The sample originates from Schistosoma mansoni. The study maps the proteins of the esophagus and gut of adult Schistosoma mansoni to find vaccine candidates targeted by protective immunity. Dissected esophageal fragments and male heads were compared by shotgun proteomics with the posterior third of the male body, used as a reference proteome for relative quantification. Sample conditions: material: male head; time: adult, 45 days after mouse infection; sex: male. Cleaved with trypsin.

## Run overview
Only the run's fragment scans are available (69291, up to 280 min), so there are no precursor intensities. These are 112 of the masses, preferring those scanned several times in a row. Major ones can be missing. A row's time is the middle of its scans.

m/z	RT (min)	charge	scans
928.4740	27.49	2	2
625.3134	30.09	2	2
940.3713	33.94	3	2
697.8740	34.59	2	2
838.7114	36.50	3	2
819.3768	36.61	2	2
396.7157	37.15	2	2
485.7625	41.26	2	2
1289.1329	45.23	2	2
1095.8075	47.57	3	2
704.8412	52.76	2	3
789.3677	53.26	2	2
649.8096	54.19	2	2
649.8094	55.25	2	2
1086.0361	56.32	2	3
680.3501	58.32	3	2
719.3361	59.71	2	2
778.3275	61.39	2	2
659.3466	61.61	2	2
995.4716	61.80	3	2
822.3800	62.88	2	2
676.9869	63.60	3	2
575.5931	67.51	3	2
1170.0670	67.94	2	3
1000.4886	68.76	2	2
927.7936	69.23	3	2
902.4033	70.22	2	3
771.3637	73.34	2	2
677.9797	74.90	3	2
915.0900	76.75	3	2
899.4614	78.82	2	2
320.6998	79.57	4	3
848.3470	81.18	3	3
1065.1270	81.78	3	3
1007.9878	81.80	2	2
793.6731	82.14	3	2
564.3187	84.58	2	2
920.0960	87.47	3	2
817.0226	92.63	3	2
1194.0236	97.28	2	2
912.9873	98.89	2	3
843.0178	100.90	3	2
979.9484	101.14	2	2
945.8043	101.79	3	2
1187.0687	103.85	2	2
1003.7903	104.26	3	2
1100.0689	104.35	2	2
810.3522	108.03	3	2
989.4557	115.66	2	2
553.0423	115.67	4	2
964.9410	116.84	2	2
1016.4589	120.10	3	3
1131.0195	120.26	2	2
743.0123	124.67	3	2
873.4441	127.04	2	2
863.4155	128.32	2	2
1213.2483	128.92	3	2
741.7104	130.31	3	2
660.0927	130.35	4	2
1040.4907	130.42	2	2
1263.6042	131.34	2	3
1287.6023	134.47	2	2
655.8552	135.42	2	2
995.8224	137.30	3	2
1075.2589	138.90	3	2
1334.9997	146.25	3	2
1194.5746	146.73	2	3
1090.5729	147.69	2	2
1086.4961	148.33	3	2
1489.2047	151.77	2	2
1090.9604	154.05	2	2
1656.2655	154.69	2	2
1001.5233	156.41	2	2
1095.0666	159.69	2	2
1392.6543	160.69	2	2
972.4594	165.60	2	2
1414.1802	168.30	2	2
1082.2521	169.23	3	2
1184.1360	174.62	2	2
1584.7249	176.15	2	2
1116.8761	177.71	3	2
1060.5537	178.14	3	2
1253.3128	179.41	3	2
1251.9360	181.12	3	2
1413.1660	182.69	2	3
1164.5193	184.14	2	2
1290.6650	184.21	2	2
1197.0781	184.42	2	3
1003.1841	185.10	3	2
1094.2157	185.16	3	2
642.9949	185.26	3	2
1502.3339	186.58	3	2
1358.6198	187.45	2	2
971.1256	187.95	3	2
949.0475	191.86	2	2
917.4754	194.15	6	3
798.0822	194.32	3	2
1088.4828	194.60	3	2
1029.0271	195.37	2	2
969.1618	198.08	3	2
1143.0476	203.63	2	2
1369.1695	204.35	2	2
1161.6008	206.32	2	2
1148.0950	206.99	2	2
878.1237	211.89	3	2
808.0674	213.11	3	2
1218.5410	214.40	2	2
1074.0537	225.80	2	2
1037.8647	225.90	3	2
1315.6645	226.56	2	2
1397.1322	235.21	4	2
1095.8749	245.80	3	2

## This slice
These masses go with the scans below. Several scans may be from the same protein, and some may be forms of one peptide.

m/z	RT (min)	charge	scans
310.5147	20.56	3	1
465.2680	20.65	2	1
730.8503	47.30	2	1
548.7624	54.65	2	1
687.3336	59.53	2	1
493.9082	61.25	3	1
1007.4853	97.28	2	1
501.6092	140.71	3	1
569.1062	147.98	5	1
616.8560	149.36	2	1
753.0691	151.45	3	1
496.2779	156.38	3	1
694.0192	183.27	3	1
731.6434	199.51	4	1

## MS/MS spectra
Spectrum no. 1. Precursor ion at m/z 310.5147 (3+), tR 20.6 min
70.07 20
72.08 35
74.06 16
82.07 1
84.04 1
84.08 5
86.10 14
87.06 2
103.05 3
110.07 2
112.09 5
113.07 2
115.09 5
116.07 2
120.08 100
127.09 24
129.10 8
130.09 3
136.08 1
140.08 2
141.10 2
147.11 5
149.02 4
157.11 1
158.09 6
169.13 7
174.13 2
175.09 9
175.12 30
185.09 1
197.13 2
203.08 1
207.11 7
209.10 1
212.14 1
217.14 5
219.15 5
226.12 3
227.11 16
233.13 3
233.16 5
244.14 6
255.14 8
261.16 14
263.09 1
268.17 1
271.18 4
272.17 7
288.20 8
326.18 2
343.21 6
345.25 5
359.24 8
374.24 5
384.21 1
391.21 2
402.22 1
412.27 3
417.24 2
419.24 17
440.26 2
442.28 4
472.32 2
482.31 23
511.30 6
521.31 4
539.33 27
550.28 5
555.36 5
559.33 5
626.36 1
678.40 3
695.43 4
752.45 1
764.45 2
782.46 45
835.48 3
Possible sequences: {"FSRPVAPR": "confident, 99%"}
Protein: 40S ribosomal protein S26 (G4VPM7)
Assigned peaks:
ion	m/z
immonium P	70.07
immonium V	72.08
immonium R-NH3	112.09
immonium F	120.08
y1-H2O	157.11
y1-NH3	158.09
int(PV-CO)	169.13
y1	175.12
int(PV)	197.13
a2	207.11
int(SR)	244.14
y2-NH3	255.14
int(PVA)	268.17
y2	272.17
y3-NH3	326.18
y3	343.21
b3	391.21
int(SRPV)	440.26
y4	442.28
y5	539.33
y6-NH3	678.40
y6	695.43
y7-H2O	764.45
y7	782.46

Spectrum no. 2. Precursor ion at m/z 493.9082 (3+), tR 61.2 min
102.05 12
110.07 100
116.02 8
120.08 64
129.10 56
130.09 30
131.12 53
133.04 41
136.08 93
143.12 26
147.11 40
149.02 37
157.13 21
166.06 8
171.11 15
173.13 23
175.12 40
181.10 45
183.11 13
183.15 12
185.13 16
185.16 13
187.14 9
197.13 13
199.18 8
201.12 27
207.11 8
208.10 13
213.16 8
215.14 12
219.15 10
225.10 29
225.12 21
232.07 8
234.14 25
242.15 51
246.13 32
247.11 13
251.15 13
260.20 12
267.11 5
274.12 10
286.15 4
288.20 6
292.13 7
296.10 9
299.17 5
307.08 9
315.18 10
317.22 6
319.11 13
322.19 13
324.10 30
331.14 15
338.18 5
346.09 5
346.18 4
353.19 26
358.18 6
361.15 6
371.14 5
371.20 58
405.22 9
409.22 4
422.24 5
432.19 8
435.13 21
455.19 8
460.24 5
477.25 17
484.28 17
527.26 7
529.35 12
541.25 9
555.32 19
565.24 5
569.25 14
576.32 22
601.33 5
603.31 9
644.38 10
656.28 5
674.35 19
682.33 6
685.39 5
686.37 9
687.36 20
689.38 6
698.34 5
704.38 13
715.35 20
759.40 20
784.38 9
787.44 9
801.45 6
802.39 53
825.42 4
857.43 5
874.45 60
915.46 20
Possible sequences: {"LQYC[Carbamidomethyl]ISC[Carbamidomethyl]AIHSK": "confident, 99%"}
Protein: 40S ribosomal protein S26 (G4VPM7)
Assigned peaks:
ion	m/z
immonium H	110.07
y1-H2O	129.10
y1-NH3	130.09
immonium C(cam)	133.04
immonium Y	136.08
y1	147.11
b2-NH3	225.12
y2	234.14
b2	242.15
int(SC[Carbamidomethyl]A)	319.11
int(AIH)	322.19
int(IHS)	338.18
y3-H2O	353.19
int(C[Carbamidomethyl]IS)	361.15
y3	371.20
b3	405.22
int(AIHS)	409.22
int(ISC[Carbamidomethyl]A)	432.19
y4	484.28
y5	555.32
b4	565.24
y6	715.35
y7-H2O	784.38
y7	802.39
y8	915.46

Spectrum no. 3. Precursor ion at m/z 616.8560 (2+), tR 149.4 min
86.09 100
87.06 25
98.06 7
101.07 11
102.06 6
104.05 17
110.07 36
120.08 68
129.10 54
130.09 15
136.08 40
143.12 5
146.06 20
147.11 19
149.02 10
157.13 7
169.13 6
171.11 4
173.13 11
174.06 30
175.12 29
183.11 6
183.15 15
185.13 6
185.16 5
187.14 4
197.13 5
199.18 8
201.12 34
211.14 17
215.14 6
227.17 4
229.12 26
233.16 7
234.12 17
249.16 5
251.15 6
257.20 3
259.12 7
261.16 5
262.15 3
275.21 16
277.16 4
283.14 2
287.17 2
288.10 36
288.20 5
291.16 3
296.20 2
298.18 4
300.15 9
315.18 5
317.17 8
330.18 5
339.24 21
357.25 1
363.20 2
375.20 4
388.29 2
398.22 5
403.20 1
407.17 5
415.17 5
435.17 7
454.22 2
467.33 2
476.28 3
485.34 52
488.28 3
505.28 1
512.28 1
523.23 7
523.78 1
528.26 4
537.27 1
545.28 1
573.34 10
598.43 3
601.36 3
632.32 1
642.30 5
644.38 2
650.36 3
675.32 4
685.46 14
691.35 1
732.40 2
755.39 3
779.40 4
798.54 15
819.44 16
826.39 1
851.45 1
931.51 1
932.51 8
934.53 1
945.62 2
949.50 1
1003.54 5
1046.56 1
Possible sequences: {"[Acetyl]-MNFLSIPLKK": "confident, 99%"}
Protein: Putative programmed cell death 6-interacting protein (A0A3Q0KIV9)
Assigned peaks:
ion	m/z
immonium N	87.06
immonium M	104.05
immonium F	120.08
y1-H2O	129.10
y1-NH3	130.09
a1	146.06
y1	147.11
b1	174.06
y2-H2O	257.20
y2	275.21
b2	288.10
int(SIP)	298.18
int(PLK)	339.24
int(NFL)	375.20
y3	388.29
a3	407.17
b3	435.17
y4-H2O	467.33
y4	485.34
y5	598.43
y6	685.46
y7	798.54
y8	945.62

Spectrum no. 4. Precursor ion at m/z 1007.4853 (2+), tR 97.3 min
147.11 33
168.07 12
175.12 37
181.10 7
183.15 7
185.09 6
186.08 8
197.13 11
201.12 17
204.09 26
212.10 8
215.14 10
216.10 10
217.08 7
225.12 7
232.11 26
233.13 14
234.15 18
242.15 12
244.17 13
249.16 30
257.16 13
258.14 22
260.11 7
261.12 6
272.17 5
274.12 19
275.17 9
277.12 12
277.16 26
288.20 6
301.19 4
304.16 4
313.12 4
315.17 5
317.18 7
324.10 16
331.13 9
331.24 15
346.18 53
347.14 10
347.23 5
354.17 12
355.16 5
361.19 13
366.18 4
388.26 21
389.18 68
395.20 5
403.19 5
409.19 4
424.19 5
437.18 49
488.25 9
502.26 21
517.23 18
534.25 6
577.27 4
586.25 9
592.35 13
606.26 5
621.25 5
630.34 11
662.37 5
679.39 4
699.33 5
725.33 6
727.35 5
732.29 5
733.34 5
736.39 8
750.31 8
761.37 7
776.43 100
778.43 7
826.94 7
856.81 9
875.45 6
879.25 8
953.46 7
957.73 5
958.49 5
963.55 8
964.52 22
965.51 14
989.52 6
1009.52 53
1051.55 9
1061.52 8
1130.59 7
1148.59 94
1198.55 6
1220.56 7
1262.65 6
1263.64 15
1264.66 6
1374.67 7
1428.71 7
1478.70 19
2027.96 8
Possible sequences: {"LYC[Carbamidomethyl]VSENPSSTPSGFIQK": "confident, 99%"}
Protein: Autophagy protein 5 (A0A5K4FDM9)
Assigned peaks:
ion	m/z
y1	147.11
a2	249.16
y2-H2O	257.16
y2-NH3	258.14
y2	275.17
b2	277.16
int(SEN-H2O)	313.12
int(SEN)	331.13
int(C[Carbamidomethyl]VS)	347.14
y3	388.26
int(PSGF)	389.18
a3	409.19
b3	437.18
int(PSGFI)	502.26
y5	592.35
y6	679.39
y7	776.43
y9	964.52
y10	1051.55
y11-H2O	1130.59
y11	1148.59
y12	1262.65
y13-NH3	1374.67
y14	1478.70

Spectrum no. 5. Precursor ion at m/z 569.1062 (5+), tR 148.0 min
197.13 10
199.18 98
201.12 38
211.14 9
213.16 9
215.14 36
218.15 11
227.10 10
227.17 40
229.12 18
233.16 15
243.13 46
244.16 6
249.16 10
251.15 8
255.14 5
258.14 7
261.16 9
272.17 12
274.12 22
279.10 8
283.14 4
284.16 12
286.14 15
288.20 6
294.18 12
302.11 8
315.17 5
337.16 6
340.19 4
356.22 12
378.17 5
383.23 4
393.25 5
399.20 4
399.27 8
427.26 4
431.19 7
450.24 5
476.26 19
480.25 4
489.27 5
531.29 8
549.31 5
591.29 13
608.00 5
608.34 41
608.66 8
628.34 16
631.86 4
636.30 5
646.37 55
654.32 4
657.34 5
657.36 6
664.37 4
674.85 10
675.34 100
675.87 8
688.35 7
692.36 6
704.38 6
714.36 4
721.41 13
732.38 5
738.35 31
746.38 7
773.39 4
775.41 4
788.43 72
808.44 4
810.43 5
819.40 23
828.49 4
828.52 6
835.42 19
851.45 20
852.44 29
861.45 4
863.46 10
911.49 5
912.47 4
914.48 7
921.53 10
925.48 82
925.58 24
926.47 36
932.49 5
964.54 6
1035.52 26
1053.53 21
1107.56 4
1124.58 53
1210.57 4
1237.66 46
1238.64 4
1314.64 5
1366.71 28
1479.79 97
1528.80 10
Possible sequences: {"YDVLNSITIPPVSKPFHISGYLHDK picked at isotope +1": "fairly confident, 85%", "YDVLN[Deamidated]SITIPPVSKPFHISGYLHDK": "doubtful, 5%"}
Protein: Carboxypeptidase N catalytic chain (A0A3Q0KU19)
Assigned peaks, taking the likeliest candidate:
ion	m/z
b2	279.10
b3	378.17
y3	399.20
y16^3	608.00
y11^2	657.34
y5	675.34
y6-H2O	714.36
y6	732.38
y7	819.40
y16^2	911.49
y8-H2O	914.48
y8	932.49
y13	1528.80

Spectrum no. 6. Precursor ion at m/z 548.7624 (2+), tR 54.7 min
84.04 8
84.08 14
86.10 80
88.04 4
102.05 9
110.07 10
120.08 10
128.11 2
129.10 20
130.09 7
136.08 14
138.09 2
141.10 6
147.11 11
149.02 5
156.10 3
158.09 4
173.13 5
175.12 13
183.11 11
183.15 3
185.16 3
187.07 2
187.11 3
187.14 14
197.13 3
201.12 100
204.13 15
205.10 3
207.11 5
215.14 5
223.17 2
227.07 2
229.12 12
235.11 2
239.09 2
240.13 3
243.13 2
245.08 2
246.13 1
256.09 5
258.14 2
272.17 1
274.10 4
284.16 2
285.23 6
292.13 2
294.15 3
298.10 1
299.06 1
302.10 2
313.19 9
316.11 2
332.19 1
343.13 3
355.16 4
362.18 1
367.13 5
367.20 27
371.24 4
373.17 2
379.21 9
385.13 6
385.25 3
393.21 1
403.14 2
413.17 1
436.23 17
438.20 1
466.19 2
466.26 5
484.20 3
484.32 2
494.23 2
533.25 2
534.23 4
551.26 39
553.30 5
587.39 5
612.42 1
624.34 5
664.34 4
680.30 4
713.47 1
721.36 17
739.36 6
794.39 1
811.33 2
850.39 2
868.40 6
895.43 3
Possible sequences: {"DLEDASVYGK": "confident, 99%"}
Protein: 40S ribosomal protein S26 (G4VPM7)
Assigned peaks:
ion	m/z
immonium E-H2O	84.04
immonium K-NH3	84.08
immonium L/I	86.10
a1	88.04
immonium E	102.05
y1-H2O	129.10
y1-NH3	130.09
immonium Y	136.08
y1	147.11
int(DA)	187.07
y2-NH3	187.11
a2	201.12
y2	204.13
int(LE-CO)	215.14
int(ED-H2O)	227.07
b2	229.12
int(ASV-H2O)	240.13
int(LE)	243.13
int(ED)	245.08
int(ASV)	258.14
int(EDA-H2O)	298.10
int(EDA)	316.11
y3	367.20
int(DASV)	373.17
int(EDAS)	403.14
y4	466.26
y5	553.30
y6	624.34
y7	739.36
y8-H2O	850.39
y8	868.40

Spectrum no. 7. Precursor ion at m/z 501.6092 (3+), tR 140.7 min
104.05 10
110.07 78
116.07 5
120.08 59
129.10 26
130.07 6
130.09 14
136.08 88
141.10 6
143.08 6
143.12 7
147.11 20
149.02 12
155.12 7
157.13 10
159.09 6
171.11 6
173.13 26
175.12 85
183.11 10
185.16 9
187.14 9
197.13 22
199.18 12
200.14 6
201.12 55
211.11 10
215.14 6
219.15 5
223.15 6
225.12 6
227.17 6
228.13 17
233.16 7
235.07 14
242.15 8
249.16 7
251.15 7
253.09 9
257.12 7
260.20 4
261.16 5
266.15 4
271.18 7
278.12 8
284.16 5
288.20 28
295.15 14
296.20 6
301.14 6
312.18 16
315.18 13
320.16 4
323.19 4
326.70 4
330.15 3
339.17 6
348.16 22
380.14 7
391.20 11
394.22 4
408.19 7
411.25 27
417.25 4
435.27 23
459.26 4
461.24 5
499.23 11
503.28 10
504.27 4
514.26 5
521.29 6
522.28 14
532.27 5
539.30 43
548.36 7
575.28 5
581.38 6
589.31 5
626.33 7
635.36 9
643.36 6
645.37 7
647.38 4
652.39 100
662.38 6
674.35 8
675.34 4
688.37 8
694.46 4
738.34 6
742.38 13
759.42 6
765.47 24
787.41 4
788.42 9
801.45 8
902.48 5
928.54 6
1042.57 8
Possible sequences: {"M[Oxidation]SLLNYILQVHR": "confident, 99%"}
Protein: Carboxypeptidase N catalytic chain (A0A3Q0KU19)
Assigned peaks:
ion	m/z
immonium M	104.05
immonium H	110.07
immonium Y	136.08
int(SL-CO)	173.13
y1	175.12
int(SL-H2O)	183.11
int(LL-CO)	199.18
int(LN-CO)	200.14
int(SL)	201.12
int(LL)	227.17
int(LN)	228.13
b2	235.07
int(LQ)	242.15
int(NY)	278.12
b3-CH4SO	284.16
y2-NH3	295.15
y2	312.18
a3	320.16
y5^2	326.70
b3-H2O	330.15
b3	348.16
int(LNY)	391.20
y3-NH3	394.22
y3	411.25
b4	461.24
y4-NH3	522.28
y4	539.30
b5	575.28
y5-NH3	635.36
y5	652.39
b6-CH4SO	674.35
b6	738.34
y6	765.47
y7	928.54
y8	1042.57

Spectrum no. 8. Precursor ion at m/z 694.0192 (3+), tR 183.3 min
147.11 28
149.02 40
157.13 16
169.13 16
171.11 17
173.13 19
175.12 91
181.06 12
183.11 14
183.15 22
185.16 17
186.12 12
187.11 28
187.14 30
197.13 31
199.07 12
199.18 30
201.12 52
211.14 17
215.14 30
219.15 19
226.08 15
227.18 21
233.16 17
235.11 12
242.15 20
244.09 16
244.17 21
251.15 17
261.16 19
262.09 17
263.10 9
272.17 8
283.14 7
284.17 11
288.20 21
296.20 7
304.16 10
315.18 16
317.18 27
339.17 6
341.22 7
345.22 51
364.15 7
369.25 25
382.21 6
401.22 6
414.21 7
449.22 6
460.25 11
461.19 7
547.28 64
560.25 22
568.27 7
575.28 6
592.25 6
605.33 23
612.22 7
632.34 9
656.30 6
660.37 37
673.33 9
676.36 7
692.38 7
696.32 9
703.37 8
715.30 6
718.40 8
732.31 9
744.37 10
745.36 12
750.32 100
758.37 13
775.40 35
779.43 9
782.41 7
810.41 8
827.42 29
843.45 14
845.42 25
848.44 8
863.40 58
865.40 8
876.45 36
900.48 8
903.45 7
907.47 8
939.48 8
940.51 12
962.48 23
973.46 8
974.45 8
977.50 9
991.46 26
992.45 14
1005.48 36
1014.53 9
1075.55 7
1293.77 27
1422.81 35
Possible sequences: {"KTDFLIEDLETDLSDGLR": "confident, 99%"}
Protein: Filamin-related (A0A5K4F659)
Assigned peaks:
ion	m/z
y1	175.12
y2	288.20
y3	345.22
int(TDF)	364.15
y4	460.25
y5	547.28
b5	605.33
y6	660.37
y7-NH3	758.37
y8	876.45
b8	962.48
y9	1005.48
b9	1075.55

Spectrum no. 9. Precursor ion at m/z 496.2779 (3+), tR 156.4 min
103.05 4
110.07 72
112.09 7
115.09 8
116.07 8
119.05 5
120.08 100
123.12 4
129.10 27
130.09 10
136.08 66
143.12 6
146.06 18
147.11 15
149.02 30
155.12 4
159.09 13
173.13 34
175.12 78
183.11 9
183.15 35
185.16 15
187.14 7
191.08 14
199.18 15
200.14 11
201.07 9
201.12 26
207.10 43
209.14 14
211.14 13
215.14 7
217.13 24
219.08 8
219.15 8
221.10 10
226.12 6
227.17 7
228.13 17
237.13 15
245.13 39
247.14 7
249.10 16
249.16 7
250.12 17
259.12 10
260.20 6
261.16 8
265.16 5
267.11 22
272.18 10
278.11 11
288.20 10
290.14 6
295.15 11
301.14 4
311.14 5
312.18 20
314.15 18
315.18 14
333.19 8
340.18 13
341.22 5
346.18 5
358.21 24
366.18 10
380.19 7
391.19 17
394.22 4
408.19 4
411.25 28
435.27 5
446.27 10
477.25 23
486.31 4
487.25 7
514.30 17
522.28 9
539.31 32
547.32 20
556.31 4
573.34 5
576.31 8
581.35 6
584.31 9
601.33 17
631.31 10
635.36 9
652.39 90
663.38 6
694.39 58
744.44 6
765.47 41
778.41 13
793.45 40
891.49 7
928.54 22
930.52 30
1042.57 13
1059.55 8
Against scan 7, the neutral mass is about 15.99 Da lighter. The peaks in common include scan 7's y1, y2, y3, y4, y5, y6, y7 and y8. Shifted by that mass: scan 7's b2 to 219.08.
Possible sequences: {"MSLLNYILQVHR": "confident, 99%"}
Protein: Carboxypeptidase N catalytic chain (A0A3Q0KU19)
Assigned peaks:
ion	m/z
immonium H	110.07
immonium R-NH3	112.09
immonium Y	136.08
y1	175.12
a2	191.08
b2-H2O	201.07
b2	219.08
y2-NH3	295.15
y2	312.18
b3-H2O	314.15
int(LLN)	341.22
int(LNY)	391.19
y3-NH3	394.22
y3	411.25
y4-NH3	522.28
y4	539.31
y5-NH3	635.36
y5	652.39
y6	765.47
y7	928.54
b8-H2O	930.52
y8	1042.57
b9-NH3	1059.55

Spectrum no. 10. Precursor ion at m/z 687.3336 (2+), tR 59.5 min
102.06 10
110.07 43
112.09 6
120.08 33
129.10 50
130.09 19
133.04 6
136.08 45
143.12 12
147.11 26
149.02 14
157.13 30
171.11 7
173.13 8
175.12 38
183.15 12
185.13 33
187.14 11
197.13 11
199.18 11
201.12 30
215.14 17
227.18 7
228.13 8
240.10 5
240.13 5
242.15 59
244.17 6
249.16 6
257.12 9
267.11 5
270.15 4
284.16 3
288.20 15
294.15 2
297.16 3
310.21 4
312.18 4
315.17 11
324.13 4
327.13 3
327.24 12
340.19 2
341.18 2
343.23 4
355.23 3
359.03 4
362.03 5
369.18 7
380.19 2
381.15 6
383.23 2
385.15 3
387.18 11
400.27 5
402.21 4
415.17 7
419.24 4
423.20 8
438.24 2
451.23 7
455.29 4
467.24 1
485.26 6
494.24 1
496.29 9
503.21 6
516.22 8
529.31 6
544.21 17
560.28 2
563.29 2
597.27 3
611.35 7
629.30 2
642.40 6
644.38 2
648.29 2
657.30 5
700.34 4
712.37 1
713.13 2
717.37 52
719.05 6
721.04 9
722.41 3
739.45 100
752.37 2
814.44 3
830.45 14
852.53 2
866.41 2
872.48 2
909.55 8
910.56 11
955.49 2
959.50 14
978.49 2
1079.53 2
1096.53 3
Possible sequences: {"YGGHEIPNSPFR": "fairly confident, 90%"}
Protein: Filamin-related (A0A5K4F659)
Assigned peaks:
ion	m/z
immonium E	102.06
immonium H	110.07
immonium R-NH3	112.09
immonium F	120.08
immonium Y	136.08
y1	175.12
int(GHE)	324.13
int(HEI)	380.19
int(GGHE)	381.15
a4	387.18
y3-NH3	402.21
b4	415.17
y3	419.24
a5	516.22
b5	544.21
a6	629.30
b6	657.30
y6-NH3	700.34
y6	717.37
y7	830.45
y8	959.50
y9-NH3	1079.53

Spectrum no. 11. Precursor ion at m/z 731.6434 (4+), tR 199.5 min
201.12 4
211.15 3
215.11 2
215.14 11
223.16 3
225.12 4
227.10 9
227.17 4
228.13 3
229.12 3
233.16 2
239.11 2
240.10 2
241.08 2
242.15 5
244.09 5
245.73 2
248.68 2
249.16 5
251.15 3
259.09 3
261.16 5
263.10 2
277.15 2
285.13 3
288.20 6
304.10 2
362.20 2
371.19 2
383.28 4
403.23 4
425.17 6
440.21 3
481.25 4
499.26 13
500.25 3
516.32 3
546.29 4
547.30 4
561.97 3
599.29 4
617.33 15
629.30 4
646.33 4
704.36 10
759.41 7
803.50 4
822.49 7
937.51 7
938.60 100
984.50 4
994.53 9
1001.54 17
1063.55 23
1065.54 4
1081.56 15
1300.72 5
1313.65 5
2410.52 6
Possible sequences: {"LIRPLNDDGSLTSLQDAIEILFHTNK": "fairly confident, 90%"}
Protein: Autophagy protein 5 (A0A5K4FDM9)
Assigned peaks:
ion	m/z
b2	227.17
y2	261.16
b5-H2O^2	288.20
y3	362.20
b3	383.28
b7-NH3^2	403.23
int(PLND)	440.21
y4-H2O	481.25
y4	499.26
y5-NH3	629.30
y5	646.33
y6	759.41
b7	822.49
b8	937.51
y8-NH3	984.50
b9	994.53
y8	1001.54
b10-H2O	1063.55
b10	1081.56

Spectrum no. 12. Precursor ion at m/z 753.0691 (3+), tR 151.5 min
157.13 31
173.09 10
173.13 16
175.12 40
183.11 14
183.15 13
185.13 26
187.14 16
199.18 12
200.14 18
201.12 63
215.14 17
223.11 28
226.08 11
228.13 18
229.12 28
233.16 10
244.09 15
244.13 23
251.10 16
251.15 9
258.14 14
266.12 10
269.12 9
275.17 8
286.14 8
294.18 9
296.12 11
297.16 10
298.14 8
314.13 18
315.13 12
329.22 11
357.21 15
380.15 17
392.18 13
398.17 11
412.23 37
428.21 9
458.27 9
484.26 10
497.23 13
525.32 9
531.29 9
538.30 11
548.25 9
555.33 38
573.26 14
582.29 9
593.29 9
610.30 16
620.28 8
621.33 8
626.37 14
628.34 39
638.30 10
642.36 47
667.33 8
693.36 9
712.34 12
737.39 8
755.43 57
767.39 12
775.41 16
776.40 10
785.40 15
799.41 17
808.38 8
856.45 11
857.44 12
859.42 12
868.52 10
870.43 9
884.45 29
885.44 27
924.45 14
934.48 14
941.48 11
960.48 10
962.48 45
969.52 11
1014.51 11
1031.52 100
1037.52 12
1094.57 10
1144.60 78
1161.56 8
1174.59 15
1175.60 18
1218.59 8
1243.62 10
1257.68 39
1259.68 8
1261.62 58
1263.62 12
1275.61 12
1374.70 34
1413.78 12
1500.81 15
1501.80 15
Possible sequences: {"ITVHFSNYPTDLLLSPPVSR picked at isotope +1": "confident, 99%"}
Protein: Autophagy protein 5 (A0A5K4FDM9)
Assigned peaks:
ion	m/z
y1	175.12
a2	187.14
b2	215.14
y4	458.27
y5-NH3	538.30
y5	555.33
b11^2	638.30
y6	642.36
y7	755.43
b7	799.41
y8	868.52
a8	934.48
b8	962.48
b11	1275.61
b13	1501.80

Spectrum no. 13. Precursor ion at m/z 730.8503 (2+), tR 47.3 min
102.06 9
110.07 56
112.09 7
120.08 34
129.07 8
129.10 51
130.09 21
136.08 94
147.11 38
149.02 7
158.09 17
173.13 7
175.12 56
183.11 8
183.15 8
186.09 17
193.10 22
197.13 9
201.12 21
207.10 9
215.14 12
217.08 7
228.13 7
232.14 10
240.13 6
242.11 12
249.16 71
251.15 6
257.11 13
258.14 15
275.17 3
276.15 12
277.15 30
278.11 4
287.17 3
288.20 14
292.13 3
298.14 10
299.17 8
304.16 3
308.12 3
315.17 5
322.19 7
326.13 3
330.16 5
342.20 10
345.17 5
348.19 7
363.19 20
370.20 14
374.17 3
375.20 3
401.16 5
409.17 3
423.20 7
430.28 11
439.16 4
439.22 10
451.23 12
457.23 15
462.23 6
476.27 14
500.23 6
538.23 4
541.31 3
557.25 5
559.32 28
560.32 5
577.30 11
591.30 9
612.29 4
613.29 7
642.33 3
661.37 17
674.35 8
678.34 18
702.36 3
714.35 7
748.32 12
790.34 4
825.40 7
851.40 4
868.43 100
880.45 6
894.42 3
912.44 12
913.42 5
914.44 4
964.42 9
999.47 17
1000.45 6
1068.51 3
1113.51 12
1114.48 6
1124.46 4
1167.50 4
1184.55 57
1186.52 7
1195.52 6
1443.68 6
Possible sequences: {"YIANMHGDEVVGR": "confident, 99%"}
Protein: Carboxypeptidase N catalytic chain (A0A3Q0KU19)
Assigned peaks:
ion	m/z
immonium E	102.06
immonium H	110.07
immonium R-NH3	112.09
immonium Y	136.08
y1-NH3	158.09
y1	175.12
int(AN)	186.09
y2	232.14
a2	249.16
b2	277.15
int(IAN)	299.17
b3	348.19
int(GDEV)	401.16
y4	430.28
int(HGDE)	439.16
b4	462.23
y9^2	500.23
y5-H2O	541.31
y10^2	557.25
y5	559.32
y6	674.35
y7-NH3	714.35
y8-NH3	851.40
y8	868.43
y9	999.47
y10	1113.51
y11	1184.55

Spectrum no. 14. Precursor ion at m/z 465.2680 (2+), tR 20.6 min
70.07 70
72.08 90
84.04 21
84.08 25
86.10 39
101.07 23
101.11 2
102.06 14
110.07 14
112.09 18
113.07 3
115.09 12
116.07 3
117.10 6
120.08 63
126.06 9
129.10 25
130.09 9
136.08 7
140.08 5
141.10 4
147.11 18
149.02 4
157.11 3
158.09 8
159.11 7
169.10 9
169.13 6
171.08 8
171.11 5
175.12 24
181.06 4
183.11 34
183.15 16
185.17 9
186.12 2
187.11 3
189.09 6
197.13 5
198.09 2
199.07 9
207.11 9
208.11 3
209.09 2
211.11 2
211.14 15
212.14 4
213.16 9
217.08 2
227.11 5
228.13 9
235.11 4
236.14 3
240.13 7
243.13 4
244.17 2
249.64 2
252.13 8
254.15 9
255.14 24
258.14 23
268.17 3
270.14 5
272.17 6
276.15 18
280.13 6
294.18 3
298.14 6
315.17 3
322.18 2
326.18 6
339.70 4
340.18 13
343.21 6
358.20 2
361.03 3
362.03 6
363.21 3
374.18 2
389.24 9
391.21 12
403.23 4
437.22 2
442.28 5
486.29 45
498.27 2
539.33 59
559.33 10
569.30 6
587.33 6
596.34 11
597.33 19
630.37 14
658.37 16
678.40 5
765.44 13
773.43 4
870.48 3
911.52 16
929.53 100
The same neutral mass as scan 1, at another charge and at about the same time. The peaks in common include scan 1's b3, y1, y2, y3, y4 and y5.
Possible sequences: {"FSRPVAPR": "confident, 99%"}
Protein: 40S ribosomal protein S26 (G4VPM7)
Assigned peaks:
ion	m/z
immonium P	70.07
immonium V	72.08
immonium R-NH3	112.09
immonium F	120.08
y1-H2O	157.11
y1-NH3	158.09
y1	175.12
a2	207.11
b2	235.11
y2-NH3	255.14
int(PVA)	268.17
y2	272.17
y3-NH3	326.18
y6-NH3^2	339.70
y3	343.21
a3	363.21
b3-NH3	374.18
b3	391.21
y4	442.28
y5	539.33
a5	559.33
b5	587.33
a6	630.37
b6	658.37
y6-NH3	678.40
y7-NH3	765.44
p	929.53

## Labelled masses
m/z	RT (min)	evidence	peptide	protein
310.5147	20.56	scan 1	FSRPVAPR	40S ribosomal protein S26 (G4VPM7)
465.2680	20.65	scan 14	FSRPVAPR	40S ribosomal protein S26 (G4VPM7)
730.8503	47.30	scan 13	YIANMHGDEVVGR	Carboxypeptidase N catalytic chain (A0A3Q0KU19)
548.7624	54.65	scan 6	DLEDASVYGK	40S ribosomal protein S26 (G4VPM7)
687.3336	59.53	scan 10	YGGHEIPNSPFR	Filamin-related (A0A5K4F659)
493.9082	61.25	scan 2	LQYC[Carbamidomethyl]ISC[Carbamidomethyl]AIHSK	40S ribosomal protein S26 (G4VPM7)
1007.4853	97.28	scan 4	LYC[Carbamidomethyl]VSENPSSTPSGFIQK	Autophagy protein 5 (A0A5K4FDM9)
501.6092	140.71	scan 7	M[Oxidation]SLLNYILQVHR	Carboxypeptidase N catalytic chain (A0A3Q0KU19)
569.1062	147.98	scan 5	YDVLNSITIPPVSKPFHISGYLHDK picked at isotope +1	Carboxypeptidase N catalytic chain (A0A3Q0KU19)
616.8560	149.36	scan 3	[Acetyl]-MNFLSIPLKK	Putative programmed cell death 6-interacting protein (A0A3Q0KIV9)
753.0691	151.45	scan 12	ITVHFSNYPTDLLLSPPVSR picked at isotope +1	Autophagy protein 5 (A0A5K4FDM9)
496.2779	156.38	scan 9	MSLLNYILQVHR	Carboxypeptidase N catalytic chain (A0A3Q0KU19)
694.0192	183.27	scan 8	KTDFLIEDLETDLSDGLR	Filamin-related (A0A5K4F659)
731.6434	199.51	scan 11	LIRPLNDDGSLTSLQDAIEILFHTNK	Autophagy protein 5 (A0A5K4FDM9)

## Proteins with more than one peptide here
- Scans 1, 2, 6 and 14: 3 peptides of 40S ribosomal protein S26 (G4VPM7). These scans cover residues 52-61, 72-83 and 106-113 of its 114 residues.
- Scans 4, 11 and 12: 3 peptides of Autophagy protein 5 (A0A5K4FDM9). These scans cover residues 136-155 and 258-301 of its 361 residues.
- Scans 5, 7, 9 and 13: 3 peptides of Carboxypeptidase N catalytic chain (A0A3Q0KU19). These scans cover residues 86-98, 329-340 and 443-467 of its 492 residues.
- Scans 8 and 10: 2 peptides of Filamin-related (A0A5K4F659). These scans cover residues 52-69 and 358-369 of its 2723 residues.